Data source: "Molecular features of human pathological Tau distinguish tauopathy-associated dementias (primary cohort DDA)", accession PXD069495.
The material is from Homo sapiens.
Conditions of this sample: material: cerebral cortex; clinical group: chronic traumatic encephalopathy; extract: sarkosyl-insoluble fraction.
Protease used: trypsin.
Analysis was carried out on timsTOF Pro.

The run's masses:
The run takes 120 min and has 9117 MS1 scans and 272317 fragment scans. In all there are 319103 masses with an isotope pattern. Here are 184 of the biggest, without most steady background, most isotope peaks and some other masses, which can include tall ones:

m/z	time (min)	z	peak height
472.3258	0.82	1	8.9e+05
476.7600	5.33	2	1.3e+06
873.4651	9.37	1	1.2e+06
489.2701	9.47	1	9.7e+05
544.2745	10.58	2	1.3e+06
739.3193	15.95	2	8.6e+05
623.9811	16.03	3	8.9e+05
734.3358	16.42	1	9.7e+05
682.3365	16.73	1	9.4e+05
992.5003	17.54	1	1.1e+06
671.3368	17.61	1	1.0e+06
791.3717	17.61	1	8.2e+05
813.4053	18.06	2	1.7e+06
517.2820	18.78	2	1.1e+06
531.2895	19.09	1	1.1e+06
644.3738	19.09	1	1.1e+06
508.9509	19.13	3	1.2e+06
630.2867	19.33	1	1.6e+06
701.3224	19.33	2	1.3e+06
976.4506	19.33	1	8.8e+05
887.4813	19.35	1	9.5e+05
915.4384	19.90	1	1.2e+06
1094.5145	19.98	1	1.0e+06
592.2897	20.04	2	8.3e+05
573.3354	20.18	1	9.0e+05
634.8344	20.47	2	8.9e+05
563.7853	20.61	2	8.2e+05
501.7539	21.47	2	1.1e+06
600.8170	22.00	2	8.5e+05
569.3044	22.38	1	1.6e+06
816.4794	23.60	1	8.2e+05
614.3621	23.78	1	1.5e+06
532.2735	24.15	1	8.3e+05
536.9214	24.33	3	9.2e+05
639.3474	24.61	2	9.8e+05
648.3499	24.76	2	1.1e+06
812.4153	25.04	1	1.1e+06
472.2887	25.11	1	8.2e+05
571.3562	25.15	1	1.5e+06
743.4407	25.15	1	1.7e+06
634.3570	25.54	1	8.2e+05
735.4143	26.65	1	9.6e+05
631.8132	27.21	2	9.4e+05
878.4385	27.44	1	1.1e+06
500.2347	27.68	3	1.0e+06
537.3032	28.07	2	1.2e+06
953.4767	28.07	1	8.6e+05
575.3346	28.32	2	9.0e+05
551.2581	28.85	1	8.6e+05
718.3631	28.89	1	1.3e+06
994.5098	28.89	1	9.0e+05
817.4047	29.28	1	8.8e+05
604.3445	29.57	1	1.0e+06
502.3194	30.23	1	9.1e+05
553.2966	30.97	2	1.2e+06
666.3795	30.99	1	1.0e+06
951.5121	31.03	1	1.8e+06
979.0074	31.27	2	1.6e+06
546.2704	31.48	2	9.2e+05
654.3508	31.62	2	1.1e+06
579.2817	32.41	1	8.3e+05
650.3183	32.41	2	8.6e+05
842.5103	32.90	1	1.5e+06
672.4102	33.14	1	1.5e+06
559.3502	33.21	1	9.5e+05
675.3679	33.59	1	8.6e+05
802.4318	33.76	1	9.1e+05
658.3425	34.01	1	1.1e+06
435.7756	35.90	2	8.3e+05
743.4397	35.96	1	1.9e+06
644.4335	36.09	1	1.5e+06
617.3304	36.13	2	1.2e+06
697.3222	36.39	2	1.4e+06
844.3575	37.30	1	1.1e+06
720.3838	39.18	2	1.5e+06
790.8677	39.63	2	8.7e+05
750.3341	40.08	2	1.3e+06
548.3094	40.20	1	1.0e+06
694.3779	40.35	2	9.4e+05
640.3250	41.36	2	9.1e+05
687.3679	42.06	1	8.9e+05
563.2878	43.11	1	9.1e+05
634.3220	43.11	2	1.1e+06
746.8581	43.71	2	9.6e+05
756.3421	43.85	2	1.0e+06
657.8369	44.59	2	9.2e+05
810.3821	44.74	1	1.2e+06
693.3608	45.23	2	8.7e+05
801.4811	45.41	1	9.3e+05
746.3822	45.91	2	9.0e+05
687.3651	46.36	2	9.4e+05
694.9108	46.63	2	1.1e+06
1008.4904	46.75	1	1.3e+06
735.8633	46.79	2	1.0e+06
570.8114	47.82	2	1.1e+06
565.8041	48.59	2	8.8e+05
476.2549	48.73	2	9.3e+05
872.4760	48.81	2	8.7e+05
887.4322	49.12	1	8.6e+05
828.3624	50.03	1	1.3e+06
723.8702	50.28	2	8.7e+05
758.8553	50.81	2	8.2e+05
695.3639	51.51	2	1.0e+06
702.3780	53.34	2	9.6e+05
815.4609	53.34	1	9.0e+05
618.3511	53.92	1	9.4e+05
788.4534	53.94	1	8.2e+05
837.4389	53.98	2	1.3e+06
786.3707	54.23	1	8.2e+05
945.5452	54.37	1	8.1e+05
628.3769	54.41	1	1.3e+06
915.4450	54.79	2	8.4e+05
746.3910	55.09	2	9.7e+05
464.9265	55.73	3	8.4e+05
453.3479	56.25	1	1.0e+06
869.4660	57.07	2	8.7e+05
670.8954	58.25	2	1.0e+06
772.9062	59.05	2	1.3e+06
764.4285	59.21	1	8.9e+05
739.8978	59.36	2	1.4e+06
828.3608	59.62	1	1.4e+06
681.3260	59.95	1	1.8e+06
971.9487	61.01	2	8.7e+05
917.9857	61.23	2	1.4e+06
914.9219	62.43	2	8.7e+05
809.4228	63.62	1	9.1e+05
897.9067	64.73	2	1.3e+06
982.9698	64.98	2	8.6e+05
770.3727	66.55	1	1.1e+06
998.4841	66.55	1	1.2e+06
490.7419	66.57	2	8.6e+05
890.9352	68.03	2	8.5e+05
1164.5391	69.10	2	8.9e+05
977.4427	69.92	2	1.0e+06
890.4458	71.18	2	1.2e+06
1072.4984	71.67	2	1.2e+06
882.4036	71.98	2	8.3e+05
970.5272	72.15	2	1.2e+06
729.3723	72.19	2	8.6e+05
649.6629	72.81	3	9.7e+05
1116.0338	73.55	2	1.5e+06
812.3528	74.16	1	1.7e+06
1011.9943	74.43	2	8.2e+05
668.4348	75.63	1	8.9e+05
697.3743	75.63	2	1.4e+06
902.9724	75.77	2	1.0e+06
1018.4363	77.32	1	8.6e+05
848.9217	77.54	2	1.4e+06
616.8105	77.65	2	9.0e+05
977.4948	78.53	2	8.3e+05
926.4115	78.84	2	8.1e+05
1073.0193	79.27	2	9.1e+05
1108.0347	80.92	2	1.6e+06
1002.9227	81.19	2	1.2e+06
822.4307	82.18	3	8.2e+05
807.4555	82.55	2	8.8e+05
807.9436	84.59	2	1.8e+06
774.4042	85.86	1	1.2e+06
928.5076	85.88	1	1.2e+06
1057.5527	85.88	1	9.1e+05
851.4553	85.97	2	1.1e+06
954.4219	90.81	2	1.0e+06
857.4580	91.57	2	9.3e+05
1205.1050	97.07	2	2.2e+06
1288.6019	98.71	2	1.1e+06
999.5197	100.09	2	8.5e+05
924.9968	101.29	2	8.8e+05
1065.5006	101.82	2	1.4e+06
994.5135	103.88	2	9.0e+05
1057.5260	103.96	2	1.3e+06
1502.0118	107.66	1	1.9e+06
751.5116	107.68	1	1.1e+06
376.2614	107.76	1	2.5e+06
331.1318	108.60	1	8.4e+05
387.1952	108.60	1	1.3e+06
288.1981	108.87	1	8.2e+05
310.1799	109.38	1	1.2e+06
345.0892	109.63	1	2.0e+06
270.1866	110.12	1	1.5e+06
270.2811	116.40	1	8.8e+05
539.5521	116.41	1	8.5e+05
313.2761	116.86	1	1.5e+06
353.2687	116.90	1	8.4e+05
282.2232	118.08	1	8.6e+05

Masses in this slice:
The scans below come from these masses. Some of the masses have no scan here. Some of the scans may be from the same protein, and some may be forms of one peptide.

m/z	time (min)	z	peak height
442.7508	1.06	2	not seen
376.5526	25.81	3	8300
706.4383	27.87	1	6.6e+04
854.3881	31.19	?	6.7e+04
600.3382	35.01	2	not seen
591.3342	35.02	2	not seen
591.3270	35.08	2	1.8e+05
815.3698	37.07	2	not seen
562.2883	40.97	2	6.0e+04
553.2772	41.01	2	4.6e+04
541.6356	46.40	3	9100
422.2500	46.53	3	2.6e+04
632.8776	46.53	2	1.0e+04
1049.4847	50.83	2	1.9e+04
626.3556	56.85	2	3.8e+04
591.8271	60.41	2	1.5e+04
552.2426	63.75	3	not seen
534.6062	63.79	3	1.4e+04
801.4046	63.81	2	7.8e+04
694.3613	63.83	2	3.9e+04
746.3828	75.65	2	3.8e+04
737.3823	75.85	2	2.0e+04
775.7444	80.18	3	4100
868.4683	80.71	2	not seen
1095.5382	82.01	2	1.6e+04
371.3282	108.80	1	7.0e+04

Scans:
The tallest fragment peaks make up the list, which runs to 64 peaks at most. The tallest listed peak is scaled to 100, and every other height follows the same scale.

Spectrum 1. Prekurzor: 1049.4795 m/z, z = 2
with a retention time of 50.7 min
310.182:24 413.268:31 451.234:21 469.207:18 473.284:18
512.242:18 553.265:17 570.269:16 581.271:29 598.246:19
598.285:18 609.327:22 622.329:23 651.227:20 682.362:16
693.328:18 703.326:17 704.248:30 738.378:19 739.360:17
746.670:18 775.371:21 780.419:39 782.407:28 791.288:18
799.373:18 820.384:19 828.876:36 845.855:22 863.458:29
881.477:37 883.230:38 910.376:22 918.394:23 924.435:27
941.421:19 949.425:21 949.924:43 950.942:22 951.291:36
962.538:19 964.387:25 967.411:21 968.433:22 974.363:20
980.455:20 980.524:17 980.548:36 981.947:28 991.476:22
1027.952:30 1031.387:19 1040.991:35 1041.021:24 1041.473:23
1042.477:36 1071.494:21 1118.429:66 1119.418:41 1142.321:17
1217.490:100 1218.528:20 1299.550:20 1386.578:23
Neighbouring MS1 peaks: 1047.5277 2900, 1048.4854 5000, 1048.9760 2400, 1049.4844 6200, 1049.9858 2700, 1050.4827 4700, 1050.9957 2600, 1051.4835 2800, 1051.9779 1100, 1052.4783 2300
What each peak is: y2 310.182, y4 512.242, y8 974.363, y9 1031.387, y10 1118.429, y11 1217.490, y18^2 949.425, b6 598.285, b8 782.407, b9 881.477, b10 980.548, y12-NH3 1299.550, b5-H2O 451.234, b9-H2O 863.458, b10-H2O 962.538, y18^2 M+1 949.924
First choice: TVGPNEALVVSGGC[Propionamide]C[Propionamide]GSDYK
How sure: good

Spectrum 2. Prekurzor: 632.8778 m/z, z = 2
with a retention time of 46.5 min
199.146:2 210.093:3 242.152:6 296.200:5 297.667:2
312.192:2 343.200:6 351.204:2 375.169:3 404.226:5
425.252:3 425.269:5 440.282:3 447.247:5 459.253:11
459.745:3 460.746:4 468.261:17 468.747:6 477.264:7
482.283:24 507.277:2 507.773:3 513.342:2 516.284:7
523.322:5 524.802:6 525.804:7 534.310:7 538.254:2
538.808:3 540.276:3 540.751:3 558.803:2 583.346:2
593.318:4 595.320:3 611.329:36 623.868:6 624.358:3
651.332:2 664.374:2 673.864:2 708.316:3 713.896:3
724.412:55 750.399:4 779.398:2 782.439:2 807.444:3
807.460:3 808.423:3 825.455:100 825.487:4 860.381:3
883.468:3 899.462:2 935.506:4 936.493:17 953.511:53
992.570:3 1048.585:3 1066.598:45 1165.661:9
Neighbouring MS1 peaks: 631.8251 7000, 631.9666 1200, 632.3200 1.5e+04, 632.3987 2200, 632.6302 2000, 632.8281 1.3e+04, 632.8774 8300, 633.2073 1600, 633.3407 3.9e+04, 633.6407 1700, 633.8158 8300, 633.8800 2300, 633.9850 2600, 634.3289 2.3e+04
What each peak is: y3 425.269, y4 482.283, y5 611.329, y6 724.412, y7 825.455, y8 953.511, y8^2 477.264, y9 1066.598, y10 1165.661, y10^2 583.346, b2 199.146, b4 440.282, y5-H2O 593.318, y7-H2O 807.444, y7-NH3 808.423, y7-H2O^2 404.226, y8-H2O 935.506, y8-NH3 936.493, y8-H2O^2 468.261, y8-NH3^2 468.747, y9-H2O 1048.585, y9-H2O^2 524.802, b5-H2O 523.322, parent-H2O^2 623.868, parent-NH3^2 624.358, internal-LQ 242.152, internal-LQT 343.200
First choice: VVLQTLEGHLR
How sure: firm

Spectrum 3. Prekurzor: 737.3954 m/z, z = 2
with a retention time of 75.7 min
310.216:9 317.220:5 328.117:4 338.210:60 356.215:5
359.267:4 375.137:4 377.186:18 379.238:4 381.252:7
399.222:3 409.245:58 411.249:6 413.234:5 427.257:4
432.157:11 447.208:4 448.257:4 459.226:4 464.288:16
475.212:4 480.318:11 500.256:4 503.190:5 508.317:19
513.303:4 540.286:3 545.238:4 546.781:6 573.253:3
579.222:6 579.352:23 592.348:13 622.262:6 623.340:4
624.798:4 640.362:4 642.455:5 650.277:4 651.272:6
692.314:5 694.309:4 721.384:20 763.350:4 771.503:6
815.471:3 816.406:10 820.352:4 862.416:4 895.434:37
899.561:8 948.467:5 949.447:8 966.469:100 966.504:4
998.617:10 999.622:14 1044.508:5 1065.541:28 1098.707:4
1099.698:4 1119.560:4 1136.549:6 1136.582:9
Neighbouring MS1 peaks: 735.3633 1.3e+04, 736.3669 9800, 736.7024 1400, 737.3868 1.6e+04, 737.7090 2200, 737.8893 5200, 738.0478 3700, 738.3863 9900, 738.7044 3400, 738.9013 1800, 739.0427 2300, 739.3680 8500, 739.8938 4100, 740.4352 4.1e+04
What each peak is: y3 317.220, y4 464.288, y5 592.348, y6 721.384, y7 895.434, y8 966.469, y9 1065.541, y10 1136.582, b3 338.210, b4 409.245, b5 508.317, b6 579.352, y8-H2O 948.467, y8-NH3 949.447, y10-NH3 1119.560, a3 310.216, a4 381.252, a5 480.318, internal-AC[Propionamide]E 375.137, internal-C[Propionamide]EQ 432.157, internal-AC[Propionamide]EQ 503.190, internal-C[Propionamide]EQF 579.222
First choice: [Glu->pyro-Glu]-ELLAVAC[Propionamide]EQFLGK
How sure: fair

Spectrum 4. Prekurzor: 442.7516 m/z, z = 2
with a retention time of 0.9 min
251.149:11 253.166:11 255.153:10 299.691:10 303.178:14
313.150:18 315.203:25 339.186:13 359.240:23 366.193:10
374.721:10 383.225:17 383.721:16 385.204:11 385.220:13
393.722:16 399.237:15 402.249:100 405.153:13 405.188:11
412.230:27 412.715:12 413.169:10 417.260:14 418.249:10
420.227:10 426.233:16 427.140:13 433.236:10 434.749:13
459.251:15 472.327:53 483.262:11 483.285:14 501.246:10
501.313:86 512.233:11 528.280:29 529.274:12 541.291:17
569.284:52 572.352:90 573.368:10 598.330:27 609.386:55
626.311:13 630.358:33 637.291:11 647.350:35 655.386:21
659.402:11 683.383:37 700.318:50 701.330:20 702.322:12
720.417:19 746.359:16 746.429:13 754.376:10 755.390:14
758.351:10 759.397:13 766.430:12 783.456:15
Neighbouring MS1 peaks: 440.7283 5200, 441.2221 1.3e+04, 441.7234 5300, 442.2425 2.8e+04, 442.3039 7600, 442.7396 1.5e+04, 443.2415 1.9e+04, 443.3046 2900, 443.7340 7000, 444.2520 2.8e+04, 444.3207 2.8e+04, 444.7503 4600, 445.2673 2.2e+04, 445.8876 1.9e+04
What each peak is: y2 303.178, y3 402.249, y4 501.313, y5 572.352, y6 655.386, y7 783.456, b3 313.150, b5 483.262, y3-NH3 385.220, y7-NH3 766.430, y7-H2O^2 383.225, y7-NH3^2 383.721
First choice: TQT[Dehydrated]AVVQR
How sure: good

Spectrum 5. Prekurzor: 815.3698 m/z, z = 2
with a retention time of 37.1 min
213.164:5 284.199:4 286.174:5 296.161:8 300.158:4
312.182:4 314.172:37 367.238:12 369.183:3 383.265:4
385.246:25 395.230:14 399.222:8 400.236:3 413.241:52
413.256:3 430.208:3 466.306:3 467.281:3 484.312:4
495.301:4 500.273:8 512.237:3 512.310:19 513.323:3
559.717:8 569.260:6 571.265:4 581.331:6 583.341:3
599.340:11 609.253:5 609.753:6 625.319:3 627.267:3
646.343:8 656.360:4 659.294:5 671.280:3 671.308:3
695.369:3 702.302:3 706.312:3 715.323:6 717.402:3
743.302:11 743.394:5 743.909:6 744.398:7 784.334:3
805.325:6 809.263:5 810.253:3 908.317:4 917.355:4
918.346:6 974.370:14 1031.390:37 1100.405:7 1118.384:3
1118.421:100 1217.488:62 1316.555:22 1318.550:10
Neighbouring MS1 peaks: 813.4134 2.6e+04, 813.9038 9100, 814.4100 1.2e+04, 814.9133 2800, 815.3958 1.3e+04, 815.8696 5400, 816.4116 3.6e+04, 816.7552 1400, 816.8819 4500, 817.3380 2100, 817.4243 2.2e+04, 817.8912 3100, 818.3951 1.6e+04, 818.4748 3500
Compared with scan 1, this peptide measures about 468.22 Da lighter. Shared peaks include that scan's y4, y8, y9, y10 and y11. Moved by the same mass, divided by the ion's charge: that scan's y18^2 to 715.323 (y13^2 here).
What each peak is: y4 512.237, y5 569.260, y6 743.302, y7 917.355, y8 974.370, y9 1031.390, y10 1118.421, y10^2 559.717, y11 1217.488, y11^2 609.253, y12 1316.555, y13^2 715.323, b3 314.172, b4 413.241, b5 512.310, b6 599.340, b7 656.360, y10-H2O 1100.405, y13-H2O^2 706.312, b3-H2O 296.161, b4-H2O 395.230, b6-H2O 581.331, b8-H2O 695.369, a3 286.174, a4 385.246, a5 484.312, internal-ALV 284.199, internal-ALVV 383.265, y11^2 M+1 609.753
First choice: EALVVSGGC[Propionamide]C[Propionamide]GSDYK
How sure: firm

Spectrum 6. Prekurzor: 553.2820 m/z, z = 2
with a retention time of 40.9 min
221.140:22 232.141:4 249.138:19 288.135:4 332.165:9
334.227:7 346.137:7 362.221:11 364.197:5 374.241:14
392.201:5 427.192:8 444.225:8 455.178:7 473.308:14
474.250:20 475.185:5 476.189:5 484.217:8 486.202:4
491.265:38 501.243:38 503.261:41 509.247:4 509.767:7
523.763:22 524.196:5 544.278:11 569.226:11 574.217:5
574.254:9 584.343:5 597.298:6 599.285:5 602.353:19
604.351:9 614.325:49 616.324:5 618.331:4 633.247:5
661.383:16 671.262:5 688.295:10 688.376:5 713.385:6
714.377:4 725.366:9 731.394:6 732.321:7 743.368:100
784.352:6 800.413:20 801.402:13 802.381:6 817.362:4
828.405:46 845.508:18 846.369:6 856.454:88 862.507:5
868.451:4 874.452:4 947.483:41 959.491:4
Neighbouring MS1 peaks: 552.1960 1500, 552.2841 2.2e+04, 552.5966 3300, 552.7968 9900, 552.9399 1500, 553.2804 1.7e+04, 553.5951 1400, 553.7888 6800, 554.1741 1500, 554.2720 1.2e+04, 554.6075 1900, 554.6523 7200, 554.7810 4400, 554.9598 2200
What each peak is: y3 374.241, y4 473.308, y5 602.353, y6 731.394, y7 800.413, y8 947.483, y8^2 474.250, y9^2 509.767, b6 633.247, b7 732.321, b8 846.369, y5-H2O 584.343, y6-H2O 713.385, y6-NH3 714.377, y7-NH3^2 392.201, y9-NH3^2 501.243, b3-H2O 288.135, b5-H2O 486.202, parent-H2O^2 544.278, internal-FS[Dehydrated]EE 475.185
First choice: SAFS[Dehydrated]EEVNIK
How sure: good
Other candidates: SAFSE[Dehydrated]EVNIK, speculative

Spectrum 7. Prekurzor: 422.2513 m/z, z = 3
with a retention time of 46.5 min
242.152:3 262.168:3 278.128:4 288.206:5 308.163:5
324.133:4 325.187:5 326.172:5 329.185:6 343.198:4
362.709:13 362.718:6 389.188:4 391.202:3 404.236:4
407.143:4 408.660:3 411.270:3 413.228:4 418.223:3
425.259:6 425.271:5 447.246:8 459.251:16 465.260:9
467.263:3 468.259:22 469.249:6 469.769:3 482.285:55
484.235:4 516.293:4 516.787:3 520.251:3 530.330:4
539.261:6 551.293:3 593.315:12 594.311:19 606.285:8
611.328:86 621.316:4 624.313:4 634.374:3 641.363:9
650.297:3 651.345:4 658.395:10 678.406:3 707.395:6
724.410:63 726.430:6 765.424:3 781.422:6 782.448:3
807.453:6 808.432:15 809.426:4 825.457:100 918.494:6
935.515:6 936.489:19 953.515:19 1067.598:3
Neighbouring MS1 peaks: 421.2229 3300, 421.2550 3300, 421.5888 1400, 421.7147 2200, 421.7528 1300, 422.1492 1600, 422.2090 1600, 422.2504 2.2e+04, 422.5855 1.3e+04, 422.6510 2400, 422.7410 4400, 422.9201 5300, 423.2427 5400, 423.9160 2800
The same neutral mass as scan 2, in a different charge state and at about the same time. Shared peaks include that scan's y3, y4, y5, y6, y7 and y8.
What each peak is: y2 288.206, y3 425.259, y4 482.285, y5 611.328, y6 724.410, y6^2 362.709, y7 825.457, y7^2 413.228, y8 953.515, y4-NH3 465.260, y5-H2O 593.315, y5-NH3 594.311, y6-NH3 707.395, y7-H2O 807.453, y7-NH3 808.432, y8-H2O 935.515, y8-NH3 936.489, y8-H2O^2 468.259, internal-LQ 242.152, internal-LQT-H2O 325.187, internal-LQT 343.198
First choice: VVLQTLEGHLR
How sure: firm

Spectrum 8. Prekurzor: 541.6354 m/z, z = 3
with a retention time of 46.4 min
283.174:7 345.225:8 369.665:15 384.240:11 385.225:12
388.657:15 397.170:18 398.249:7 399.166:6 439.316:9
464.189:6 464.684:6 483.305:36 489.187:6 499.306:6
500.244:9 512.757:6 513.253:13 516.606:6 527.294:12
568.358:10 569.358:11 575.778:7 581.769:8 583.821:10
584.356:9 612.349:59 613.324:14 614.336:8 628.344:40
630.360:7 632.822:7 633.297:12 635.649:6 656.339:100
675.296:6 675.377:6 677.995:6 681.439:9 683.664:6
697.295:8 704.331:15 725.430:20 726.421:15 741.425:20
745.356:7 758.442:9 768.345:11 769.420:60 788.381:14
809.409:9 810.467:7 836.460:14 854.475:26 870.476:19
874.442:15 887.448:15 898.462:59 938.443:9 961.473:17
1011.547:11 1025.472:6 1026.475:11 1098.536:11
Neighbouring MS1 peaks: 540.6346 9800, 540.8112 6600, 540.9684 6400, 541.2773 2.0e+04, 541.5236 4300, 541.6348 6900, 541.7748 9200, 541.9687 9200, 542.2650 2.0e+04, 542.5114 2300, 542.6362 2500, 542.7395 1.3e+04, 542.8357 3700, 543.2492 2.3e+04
What each peak is: none
First choice: unknown

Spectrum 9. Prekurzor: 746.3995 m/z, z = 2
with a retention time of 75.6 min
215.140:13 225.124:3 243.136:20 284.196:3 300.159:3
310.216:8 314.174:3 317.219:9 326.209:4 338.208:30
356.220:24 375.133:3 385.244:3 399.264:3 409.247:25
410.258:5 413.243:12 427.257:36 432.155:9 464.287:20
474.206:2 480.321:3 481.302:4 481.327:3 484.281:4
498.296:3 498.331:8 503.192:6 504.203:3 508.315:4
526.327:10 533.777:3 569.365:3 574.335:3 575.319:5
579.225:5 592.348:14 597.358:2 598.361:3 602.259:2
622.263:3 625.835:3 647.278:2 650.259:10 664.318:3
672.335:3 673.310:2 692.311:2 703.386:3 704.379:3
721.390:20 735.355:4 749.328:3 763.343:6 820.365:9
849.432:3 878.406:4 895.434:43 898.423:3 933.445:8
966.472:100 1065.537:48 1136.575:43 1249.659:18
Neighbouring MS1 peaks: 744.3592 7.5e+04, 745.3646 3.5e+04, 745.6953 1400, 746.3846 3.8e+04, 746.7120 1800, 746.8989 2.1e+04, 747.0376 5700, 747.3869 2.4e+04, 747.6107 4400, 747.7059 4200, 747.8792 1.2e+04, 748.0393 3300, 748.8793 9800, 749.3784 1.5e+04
What each peak is: y3 317.219, y4 464.287, y5 592.348, y6 721.390, y7 895.434, y8 966.472, y9 1065.537, y10 1136.575, y11 1249.659, b2 243.136, b3 356.220, b4 427.257, b5 526.327, b6 597.358, y5-NH3 575.319, y6-H2O 703.386, y7-NH3 878.406, b2-H2O 225.124, b3-H2O 338.208, b4-H2O 409.247, b5-H2O 508.315, a2 215.140, a4 399.264, a5 498.331, a6 569.365, internal-LAV 284.196, internal-AC[Propionamide]E 375.133, internal-C[Propionamide]EQ 432.155, internal-VAC[Propionamide]E 474.206, internal-AC[Propionamide]EQ 503.192, internal-C[Propionamide]EQF 579.225
First choice: ELLAVAC[Propionamide]EQFLGK
How sure: firm

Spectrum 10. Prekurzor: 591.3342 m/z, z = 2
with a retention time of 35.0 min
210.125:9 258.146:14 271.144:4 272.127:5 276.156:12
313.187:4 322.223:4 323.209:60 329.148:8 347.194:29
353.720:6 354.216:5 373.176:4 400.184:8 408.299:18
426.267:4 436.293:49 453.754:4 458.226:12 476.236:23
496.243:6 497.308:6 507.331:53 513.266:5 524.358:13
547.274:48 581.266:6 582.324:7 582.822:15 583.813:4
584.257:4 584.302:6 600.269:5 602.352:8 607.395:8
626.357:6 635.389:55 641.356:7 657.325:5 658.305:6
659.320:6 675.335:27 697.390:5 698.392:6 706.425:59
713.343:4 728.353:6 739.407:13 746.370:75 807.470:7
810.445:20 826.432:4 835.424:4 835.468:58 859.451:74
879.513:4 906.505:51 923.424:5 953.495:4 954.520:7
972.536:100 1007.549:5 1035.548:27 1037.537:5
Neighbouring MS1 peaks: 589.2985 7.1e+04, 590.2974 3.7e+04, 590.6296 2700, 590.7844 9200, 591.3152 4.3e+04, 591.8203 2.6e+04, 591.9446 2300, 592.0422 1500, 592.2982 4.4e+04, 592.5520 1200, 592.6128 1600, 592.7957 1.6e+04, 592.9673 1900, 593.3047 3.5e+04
What each peak is: none
First choice: no confident match

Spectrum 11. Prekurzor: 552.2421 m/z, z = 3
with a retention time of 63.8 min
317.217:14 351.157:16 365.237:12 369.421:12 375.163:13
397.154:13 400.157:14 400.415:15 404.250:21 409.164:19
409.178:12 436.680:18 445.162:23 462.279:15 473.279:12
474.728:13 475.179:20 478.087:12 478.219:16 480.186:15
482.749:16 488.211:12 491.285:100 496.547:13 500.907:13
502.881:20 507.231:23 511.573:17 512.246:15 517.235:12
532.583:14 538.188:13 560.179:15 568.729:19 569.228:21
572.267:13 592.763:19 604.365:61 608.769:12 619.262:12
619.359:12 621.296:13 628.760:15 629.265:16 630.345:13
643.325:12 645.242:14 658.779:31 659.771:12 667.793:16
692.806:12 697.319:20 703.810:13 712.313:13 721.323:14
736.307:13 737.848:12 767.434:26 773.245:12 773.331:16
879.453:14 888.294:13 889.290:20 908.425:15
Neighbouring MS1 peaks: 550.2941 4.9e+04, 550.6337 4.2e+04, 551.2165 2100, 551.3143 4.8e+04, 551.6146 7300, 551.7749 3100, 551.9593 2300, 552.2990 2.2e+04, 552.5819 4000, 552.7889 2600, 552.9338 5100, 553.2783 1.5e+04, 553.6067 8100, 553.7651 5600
What each peak is: y3 317.217, y4 404.250, y5 491.285, y6 604.365, y7 767.434, b5 621.296, b7 888.294, y5-H2O 473.279, y12-NH3^2 712.313, b4-H2O 475.179
First choice: DVYDKVDYLSSLGK with an iron(III) ion in place of three protons (+52.911 Da); the site is not settled
How sure: tentative

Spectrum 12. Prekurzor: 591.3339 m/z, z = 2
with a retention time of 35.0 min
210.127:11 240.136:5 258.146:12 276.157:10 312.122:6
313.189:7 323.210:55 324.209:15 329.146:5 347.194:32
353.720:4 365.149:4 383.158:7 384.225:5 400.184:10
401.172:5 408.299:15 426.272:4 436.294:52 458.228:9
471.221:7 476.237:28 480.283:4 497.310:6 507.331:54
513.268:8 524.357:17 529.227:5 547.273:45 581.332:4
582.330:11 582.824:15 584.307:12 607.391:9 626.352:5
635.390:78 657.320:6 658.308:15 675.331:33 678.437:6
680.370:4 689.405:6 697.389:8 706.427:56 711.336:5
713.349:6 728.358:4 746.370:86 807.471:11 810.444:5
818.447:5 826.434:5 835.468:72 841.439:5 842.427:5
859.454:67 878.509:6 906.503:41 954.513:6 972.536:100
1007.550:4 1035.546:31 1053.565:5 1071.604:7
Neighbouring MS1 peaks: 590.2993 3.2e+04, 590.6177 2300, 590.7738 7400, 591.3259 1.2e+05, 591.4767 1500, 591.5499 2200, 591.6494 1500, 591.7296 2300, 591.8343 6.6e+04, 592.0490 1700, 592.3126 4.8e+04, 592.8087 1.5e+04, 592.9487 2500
What each peak is: none
First choice: none found

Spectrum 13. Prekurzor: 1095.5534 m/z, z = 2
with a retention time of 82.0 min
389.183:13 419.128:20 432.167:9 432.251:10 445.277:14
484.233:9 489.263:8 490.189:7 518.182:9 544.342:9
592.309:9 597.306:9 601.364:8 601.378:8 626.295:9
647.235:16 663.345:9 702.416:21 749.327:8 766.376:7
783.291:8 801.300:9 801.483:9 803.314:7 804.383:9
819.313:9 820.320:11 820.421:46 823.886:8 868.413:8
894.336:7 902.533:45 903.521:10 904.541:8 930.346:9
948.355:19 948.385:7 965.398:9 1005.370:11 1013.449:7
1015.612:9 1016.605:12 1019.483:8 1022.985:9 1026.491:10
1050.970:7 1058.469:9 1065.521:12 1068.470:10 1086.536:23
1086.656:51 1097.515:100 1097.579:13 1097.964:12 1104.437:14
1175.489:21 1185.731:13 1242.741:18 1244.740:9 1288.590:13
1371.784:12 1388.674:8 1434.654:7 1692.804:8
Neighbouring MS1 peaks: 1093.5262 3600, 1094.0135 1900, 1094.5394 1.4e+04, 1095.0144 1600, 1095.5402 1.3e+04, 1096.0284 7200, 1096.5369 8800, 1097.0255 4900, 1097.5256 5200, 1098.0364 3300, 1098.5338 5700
What each peak is: y4 445.277, y5 544.342, y6 601.364, y7 702.416, y8 801.483, y9 902.533, y10 1015.612, y11 1086.656, y12 1185.731, y13 1242.741, y14 1371.784, b3 419.128, b4 518.182, b5 647.235, b7 819.313, b8 948.355, b9 1005.370, b10 1104.437, b11 1175.489, b12 1288.590, b7-H2O 801.300, b8-H2O 930.346, parent-H2O^2 1086.536
First choice: C[Propionamide]EDVETAEGVALTVTGVAQVK
How sure: firm

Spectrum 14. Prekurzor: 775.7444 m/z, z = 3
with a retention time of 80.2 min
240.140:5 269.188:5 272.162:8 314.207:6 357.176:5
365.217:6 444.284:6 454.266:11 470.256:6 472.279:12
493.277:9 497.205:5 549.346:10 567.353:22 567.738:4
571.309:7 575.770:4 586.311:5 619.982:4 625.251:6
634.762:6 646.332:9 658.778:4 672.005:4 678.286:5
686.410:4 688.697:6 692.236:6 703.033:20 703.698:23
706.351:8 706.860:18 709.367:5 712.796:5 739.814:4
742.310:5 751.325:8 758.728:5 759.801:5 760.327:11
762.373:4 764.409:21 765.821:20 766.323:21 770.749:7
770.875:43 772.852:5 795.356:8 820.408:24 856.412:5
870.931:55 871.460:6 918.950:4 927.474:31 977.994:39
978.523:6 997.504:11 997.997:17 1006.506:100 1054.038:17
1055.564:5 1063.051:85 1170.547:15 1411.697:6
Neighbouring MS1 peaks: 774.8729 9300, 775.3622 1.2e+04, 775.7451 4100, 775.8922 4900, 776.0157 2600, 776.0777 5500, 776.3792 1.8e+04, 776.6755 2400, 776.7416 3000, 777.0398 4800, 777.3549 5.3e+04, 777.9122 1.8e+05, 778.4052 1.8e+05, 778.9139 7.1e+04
What each peak is: y3 365.217, y4 493.277, y6 764.409, y9 1170.547, y11 1411.697, y11^2 706.351, y12^2 770.875, y13^2 820.408, y14^2 870.931, y15^2 927.474, y16^2 977.994, y17^2 1006.506, y18^2 1063.051, b3 314.207, b5 472.279, b7 686.410, y15-NH3^2 918.950, y17-H2O^2 997.504, y17-NH3^2 997.997, y18-H2O^2 1054.038, b5-H2O 454.266, b6-H2O 567.353, a5 444.284, internal-LGT 272.162, internal-VEQ 357.176
First choice: SILGTLTVEQIYQDRDQFAK
How sure: firm

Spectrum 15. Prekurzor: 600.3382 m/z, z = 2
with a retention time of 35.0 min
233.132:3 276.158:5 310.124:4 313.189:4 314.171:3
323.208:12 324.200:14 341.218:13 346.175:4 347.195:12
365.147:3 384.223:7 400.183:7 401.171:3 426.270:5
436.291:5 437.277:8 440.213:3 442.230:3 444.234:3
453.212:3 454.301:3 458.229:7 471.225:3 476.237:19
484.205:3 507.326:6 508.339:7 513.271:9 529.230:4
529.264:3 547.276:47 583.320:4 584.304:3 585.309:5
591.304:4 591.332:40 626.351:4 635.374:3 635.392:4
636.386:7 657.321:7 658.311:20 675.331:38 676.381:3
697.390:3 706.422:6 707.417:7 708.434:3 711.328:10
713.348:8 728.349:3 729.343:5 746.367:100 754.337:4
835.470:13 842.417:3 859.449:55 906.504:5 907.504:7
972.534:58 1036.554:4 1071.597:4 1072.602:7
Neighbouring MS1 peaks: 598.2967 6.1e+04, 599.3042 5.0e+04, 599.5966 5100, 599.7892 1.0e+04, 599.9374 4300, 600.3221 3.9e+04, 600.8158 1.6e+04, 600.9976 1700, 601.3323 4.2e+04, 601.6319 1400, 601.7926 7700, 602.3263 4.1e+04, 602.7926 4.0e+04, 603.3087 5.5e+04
What each peak is: y2 276.158, y3 347.195, y4 476.237, y5 547.276, y6 675.331, y7 746.367, y8 859.449, y9 972.534, y10 1071.597, b3 341.218, b4 454.301, y4-H2O 458.229, y5-H2O 529.264, y6-H2O 657.321, y6-NH3 658.311, y7-H2O 728.349, y7-NH3 729.343, y8-NH3 842.417, b3-H2O 323.208, b4-H2O 436.291, b4-NH3 437.277, b5-H2O 507.326, b6-H2O 635.392, b7-H2O 706.422, b7-NH3 707.417, b8-H2O 835.470, b9-H2O 906.504, parent-H2O^2 591.332, internal-LAQ 313.189, internal-LAQA 384.223, internal-AQAE 400.183, internal-LLAQ 426.270
First choice: QVLLAQAEAEK
How sure: firm

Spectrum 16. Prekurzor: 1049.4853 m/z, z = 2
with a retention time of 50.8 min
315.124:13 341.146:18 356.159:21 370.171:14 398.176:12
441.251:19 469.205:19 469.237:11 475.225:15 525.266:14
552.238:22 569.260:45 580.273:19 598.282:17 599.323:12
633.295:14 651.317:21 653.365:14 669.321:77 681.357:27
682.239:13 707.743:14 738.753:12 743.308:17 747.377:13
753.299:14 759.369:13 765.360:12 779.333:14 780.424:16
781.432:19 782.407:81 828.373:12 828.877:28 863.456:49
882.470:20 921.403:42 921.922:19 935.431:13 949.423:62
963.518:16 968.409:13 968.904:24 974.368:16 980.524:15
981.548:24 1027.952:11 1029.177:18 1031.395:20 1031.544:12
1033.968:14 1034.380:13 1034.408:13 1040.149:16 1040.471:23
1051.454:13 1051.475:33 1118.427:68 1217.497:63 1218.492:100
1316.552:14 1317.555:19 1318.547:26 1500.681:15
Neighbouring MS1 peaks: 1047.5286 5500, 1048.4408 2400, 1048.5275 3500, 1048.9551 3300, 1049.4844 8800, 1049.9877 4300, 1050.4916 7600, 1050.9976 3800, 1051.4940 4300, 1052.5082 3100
The same precursor as scan 1 and at about the same time. Shared peaks include that scan's b6, b8, y8, y9, y10, y11 and y18^2.
What each peak is: y5 569.260, y6 743.308, y8 974.368, y9 1031.395, y10 1118.427, y11 1217.497, y12 1316.552, y14 1500.681, y18^2 949.423, b5 469.237, b6 598.282, b7 669.321, b8 782.407, b10 980.524, y5-NH3 552.238, b6-H2O 580.273, b7-H2O 651.317, b9-H2O 863.456, b10-NH3 963.518, parent-H2O^2 1040.471, internal-PNE 341.146, internal-PNEAL 525.266, y12 M+1 1317.555, y12 M+2 1318.547
First choice: TVGPNEALVVSGGC[Propionamide]C[Propionamide]GSDYK
How sure: firm

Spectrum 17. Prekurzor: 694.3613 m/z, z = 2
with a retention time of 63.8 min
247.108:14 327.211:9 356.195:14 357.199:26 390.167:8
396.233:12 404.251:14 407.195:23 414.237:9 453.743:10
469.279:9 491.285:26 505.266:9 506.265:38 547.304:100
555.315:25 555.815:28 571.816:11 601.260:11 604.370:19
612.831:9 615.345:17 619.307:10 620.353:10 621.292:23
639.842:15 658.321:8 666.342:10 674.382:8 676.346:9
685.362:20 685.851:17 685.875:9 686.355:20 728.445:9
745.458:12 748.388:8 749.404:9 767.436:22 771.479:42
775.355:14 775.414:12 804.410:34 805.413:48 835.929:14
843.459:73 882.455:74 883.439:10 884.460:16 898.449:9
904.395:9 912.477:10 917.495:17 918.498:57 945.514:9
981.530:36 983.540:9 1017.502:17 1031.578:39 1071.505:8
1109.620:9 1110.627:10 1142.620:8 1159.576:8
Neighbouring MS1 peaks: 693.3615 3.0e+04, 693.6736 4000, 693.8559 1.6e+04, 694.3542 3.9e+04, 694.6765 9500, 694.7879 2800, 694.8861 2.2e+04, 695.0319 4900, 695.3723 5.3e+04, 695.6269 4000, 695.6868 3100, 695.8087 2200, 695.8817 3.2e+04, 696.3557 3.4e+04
What each peak is: y4 404.251, y5 491.285, y6 604.370, y7 767.436, y8 882.455, y9 981.530, y10 1109.620, y10^2 555.315, y11^2 612.831, b3 407.195, b4 506.265, b5 621.292, b9 1071.505, b3-NH3 390.167, parent-H2O^2 685.362, parent-NH3^2 685.851, y10^2 M+1 555.815, parent-NH3^2 M+1 686.355, y10 M+1 1110.627
First choice: YDKVDYLSSLGK
How sure: firm

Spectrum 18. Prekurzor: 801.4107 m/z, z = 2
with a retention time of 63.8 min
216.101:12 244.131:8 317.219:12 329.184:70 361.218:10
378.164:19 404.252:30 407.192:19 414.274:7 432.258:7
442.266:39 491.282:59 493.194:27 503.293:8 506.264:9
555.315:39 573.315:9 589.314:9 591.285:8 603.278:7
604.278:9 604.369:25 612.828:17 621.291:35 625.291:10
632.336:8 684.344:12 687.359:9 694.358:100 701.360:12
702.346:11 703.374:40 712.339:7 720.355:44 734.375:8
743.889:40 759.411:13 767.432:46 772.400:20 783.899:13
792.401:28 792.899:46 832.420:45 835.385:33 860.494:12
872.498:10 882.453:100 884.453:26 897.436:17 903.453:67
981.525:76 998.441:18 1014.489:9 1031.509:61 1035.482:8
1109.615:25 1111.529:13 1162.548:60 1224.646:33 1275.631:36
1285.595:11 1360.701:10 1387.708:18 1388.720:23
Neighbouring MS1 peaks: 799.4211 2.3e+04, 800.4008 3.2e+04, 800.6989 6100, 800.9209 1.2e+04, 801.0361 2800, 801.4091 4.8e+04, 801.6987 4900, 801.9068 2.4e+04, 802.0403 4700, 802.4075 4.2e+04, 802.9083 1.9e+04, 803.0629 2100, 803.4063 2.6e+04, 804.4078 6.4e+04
Relative to scan 17, the neutral mass is about 214.10 Da heavier. The peaks in common include that scan's y5, y6, y7, y8, y9, y10, y10^2 and y11^2. Shifted by that mass: that scan's b3 to 621.291 (b5 here), b4 to 720.355 (b6 here), b5 to 835.385 (b7 here), b9 to 1285.595 (b11 here).
What each peak is: y3 317.219, y4 404.252, y5 491.282, y6 604.369, y7 767.432, y8 882.453, y9 981.525, y10 1109.615, y10^2 555.315, y11 1224.646, y11^2 612.828, y12 1387.708, y12^2 694.358, y13^2 743.889, b3 378.164, b4 493.194, b5 621.291, b6 720.355, b7 835.385, b8 998.441, b9 1111.529, b11 1285.595, b5-H2O 603.278, b6-H2O 702.346, parent-H2O^2 792.401, parent-NH3^2 792.899, internal-DK 244.131, internal-YDK 407.192, internal-VYDK 506.264, y12 M+1 1388.720
First choice: DVYDKVDYLSSLGK
How sure: firm

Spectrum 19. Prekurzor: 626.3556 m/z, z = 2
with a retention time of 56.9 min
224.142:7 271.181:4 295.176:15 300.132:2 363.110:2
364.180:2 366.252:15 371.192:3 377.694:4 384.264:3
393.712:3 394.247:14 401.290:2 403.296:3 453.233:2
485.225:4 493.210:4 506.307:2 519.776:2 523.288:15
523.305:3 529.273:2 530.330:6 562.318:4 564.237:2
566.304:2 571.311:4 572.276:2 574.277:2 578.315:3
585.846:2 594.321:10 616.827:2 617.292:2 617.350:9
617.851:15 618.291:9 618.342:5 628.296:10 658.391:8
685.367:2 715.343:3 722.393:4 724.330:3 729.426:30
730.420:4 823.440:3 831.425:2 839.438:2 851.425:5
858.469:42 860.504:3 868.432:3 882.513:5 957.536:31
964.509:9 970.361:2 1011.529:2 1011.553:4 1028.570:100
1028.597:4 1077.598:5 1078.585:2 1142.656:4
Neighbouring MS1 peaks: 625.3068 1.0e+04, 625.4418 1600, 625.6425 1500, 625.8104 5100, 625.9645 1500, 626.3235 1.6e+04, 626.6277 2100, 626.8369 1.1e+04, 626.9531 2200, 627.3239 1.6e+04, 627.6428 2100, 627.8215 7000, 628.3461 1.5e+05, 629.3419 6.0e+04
What each peak is: none
First choice: unassigned

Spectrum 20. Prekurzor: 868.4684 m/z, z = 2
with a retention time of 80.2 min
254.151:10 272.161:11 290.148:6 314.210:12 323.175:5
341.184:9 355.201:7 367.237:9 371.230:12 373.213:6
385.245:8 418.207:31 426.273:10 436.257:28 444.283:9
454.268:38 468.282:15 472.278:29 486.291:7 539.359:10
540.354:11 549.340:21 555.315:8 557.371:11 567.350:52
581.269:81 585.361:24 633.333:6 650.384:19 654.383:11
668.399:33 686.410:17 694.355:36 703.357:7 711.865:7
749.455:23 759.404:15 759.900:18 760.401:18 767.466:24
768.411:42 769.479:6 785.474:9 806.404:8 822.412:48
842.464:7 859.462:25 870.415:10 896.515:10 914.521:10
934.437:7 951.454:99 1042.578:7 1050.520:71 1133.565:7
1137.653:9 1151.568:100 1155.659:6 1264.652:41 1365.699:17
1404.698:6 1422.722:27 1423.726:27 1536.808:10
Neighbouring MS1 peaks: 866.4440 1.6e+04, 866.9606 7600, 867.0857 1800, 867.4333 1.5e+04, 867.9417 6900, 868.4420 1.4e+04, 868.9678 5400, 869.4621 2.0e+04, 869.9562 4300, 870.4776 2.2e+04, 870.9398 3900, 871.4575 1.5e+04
Compared with scan 14, the neutral mass is about 589.29 Da lighter. The peaks in common include scan 14's b3, b5 and b7. Shifted by that mass, divided by the ion's charge: that scan's y9 to 581.269 (y4 here), y11 to 822.412 (y6 here), y17^2 to 711.865 (y12^2 here), y18^2 to 768.411 (y13^2 here).
What each peak is: y2 290.148, y3 418.207, y4 581.269, y5 694.355, y6 822.412, y7 951.454, y8 1050.520, y9 1151.568, y10 1264.652, y11 1365.699, y12 1422.722, y12^2 711.865, y13^2 768.411, b3 314.210, b4 371.230, b5 472.278, b6 585.361, b7 686.410, b8 785.474, b9 914.521, b10 1042.578, b11 1155.659, y7-NH3 934.437, y9-H2O 1133.565, y12-H2O 1404.698, y12-NH3^2 703.357, y13-H2O^2 759.404, y13-NH3^2 759.900, b5-H2O 454.268, b6-H2O 567.350, b7-H2O 668.399, b8-H2O 767.466, b9-H2O 896.515, b11-H2O 1137.653, a5 444.283, parent-H2O^2 859.462, internal-LGT-H2O 254.151, internal-LGT 272.161, internal-ILGT 385.245, y13-NH3^2 M+1 760.401, y12 M+1 1423.726
First choice: SILGTLTVEQIYQDR
How sure: firm

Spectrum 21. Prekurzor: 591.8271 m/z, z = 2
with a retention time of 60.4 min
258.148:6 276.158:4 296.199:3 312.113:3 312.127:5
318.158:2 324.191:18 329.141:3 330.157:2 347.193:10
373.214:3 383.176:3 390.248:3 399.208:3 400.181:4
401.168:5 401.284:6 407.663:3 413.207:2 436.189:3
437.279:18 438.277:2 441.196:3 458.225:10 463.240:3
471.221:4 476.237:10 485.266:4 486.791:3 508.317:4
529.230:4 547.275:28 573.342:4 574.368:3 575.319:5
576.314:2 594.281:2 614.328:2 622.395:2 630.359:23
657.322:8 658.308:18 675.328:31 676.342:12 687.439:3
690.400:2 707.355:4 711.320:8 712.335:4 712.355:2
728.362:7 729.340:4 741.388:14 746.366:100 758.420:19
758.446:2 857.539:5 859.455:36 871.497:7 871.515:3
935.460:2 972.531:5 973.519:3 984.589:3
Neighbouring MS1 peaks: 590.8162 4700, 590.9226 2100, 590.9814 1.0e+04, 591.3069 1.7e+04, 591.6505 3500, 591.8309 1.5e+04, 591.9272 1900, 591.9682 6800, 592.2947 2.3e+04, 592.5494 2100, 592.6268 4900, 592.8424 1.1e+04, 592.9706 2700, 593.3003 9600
Relative to scan 15, the neutral mass is about 17.02 Da lighter. Recurring here: that scan's y2, y3, y4, y5, y6, y7, y8 and y9. Moved by the same mass: scan 15's b3 to 324.191, b4 to 437.279.
What each peak is: y2 276.158, y3 347.193, y4 476.237, y5 547.275, y6 675.328, y7 746.366, y8 859.455, y9 972.531, b3 324.191, b4 437.279, b5 508.317, y2-H2O 258.148, y4-H2O 458.225, y6-H2O 657.322, y6-NH3 658.308, y7-H2O 728.362, y7-NH3 729.340, a3 296.199, internal-AQAE 400.181, internal-AEAE 401.168
First choice: [Gln->pyro-Glu]-QVLLAQAEAEK
How sure: firm

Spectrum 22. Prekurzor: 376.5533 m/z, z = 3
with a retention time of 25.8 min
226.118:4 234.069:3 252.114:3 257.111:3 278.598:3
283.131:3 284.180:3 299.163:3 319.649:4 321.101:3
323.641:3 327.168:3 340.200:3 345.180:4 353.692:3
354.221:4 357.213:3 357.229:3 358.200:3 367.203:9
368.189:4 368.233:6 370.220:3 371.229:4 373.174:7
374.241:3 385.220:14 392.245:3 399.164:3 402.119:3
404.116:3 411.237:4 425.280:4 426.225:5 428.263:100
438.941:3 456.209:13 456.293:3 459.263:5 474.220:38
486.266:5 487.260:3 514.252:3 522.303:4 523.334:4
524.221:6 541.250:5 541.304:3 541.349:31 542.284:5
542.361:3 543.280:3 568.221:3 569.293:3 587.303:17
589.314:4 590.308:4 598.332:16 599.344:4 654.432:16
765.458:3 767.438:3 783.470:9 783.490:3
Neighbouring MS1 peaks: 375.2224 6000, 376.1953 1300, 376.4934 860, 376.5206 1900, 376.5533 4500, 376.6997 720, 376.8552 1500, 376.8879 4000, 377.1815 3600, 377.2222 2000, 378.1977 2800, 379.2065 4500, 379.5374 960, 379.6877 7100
What each peak is: y3 357.229, y4 428.263, y5 541.349, y6 654.432, y7 783.470, y7^2 392.245, y8^2 456.293, b3 345.180, b4 474.220, b5 587.303, y3-NH3 340.200, y4-NH3 411.237, y5-H2O 523.334, y7-H2O 765.458, b3-H2O 327.168, b4-H2O 456.209, b5-H2O 569.293, internal-KEL 371.229, internal-DKE 373.174
First choice: TDKELIAT[Dehydrated]VR
How sure: good

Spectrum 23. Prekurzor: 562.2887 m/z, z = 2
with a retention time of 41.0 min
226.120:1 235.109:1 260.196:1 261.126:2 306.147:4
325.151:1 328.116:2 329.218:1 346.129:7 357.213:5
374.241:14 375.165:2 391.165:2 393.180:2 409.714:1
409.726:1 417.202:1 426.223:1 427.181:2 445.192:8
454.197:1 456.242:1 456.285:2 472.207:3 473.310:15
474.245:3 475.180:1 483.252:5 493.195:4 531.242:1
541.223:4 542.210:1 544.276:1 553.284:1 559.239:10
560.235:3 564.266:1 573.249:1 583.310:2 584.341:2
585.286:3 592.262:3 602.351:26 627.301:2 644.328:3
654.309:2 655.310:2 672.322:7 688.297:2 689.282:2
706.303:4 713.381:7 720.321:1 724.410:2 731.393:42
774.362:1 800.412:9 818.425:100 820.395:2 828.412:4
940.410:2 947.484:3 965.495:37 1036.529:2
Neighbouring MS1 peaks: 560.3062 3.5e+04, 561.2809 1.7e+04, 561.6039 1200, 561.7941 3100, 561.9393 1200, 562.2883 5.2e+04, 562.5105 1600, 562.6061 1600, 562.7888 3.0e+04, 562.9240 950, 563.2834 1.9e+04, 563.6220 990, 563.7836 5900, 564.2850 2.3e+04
Compared with scan 6, the neutral mass is about 18.01 Da heavier. Recurring here: scan 6's y3, y4, y5 and y6. Moved by the same mass, divided by the ion's charge: that scan's y7 to 818.425, y8 to 965.495, y8^2 to 483.252.
What each peak is: y2 260.196, y3 374.241, y4 473.310, y5 602.351, y6 731.393, y7 818.425, y7^2 409.714, y8 965.495, y8^2 483.252, y9 1036.529, b3 306.147, b4 393.180, y3-NH3 357.213, y4-NH3 456.285, y5-H2O 584.341, y6-H2O 713.381, y7-H2O 800.412, y8-H2O 947.484, y8-H2O^2 474.245, b4-H2O 375.165, parent-H2O^2 553.284, internal-FS 235.109, internal-SEEV 445.192, internal-EVNI 456.242, internal-EEVN 472.207, internal-FSEE 493.195
First choice: SAFSEEVNIK
How sure: firm

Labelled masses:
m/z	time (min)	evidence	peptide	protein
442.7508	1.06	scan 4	TQT[Dehydrated]AVVQR	FLOT2
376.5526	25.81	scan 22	TDKELIAT[Dehydrated]VR	FLOT2
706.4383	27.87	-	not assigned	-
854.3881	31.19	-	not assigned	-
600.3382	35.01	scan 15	QVLLAQAEAEK	FLOT2
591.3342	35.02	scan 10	not assigned	-
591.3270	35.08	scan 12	not assigned	-
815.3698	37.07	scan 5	EALVVSGGC[Propionamide]C[Propionamide]GSDYK	FLOT2
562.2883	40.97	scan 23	SAFSEEVNIK	FLOT2
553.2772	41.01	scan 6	SAFS[Dehydrated]EEVNIK (site uncertain)	FLOT2
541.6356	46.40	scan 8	not assigned	-
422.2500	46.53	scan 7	VVLQTLEGHLR	FLOT2
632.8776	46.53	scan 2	VVLQTLEGHLR	FLOT2
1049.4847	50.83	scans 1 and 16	TVGPNEALVVSGGC[Propionamide]C[Propionamide]GSDYK	FLOT2
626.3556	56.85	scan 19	not assigned	-
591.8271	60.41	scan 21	[Gln->pyro-Glu]-QVLLAQAEAEK	FLOT2
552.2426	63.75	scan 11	DVYDKVDYLSSLGK with an iron(III) ion in place of three protons (+52.911 Da); the site is not settled (only a guess)	FLOT2, if the peptide is right
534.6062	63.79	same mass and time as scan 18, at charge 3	DVYDKVDYLSSLGK	FLOT2
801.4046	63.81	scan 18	DVYDKVDYLSSLGK	FLOT2
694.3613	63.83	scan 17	YDKVDYLSSLGK	FLOT2
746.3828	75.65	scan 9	ELLAVAC[Propionamide]EQFLGK	FLOT2
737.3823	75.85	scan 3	[Glu->pyro-Glu]-ELLAVAC[Propionamide]EQFLGK (uncertain)	FLOT2, if the peptide is right
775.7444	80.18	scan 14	SILGTLTVEQIYQDRDQFAK	FLOT2
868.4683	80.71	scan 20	SILGTLTVEQIYQDR	FLOT2
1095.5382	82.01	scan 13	C[Propionamide]EDVETAEGVALTVTGVAQVK	FLOT2
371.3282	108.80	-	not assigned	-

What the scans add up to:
- Scans 1, 2, 4, 5, 6, 7, 9, 13, 14, 15, 16, 17, 18, 20, 21, 22 and 23: 13 peptides of Flotillin-2 (FLOT2, Q14254). These scans cover residues 6-25, 56-76, 82-94, 102-132, 156-177, 224-233, 278-287 and 308-318 of its 428 residues. Scans 3 and 11 may belong here too.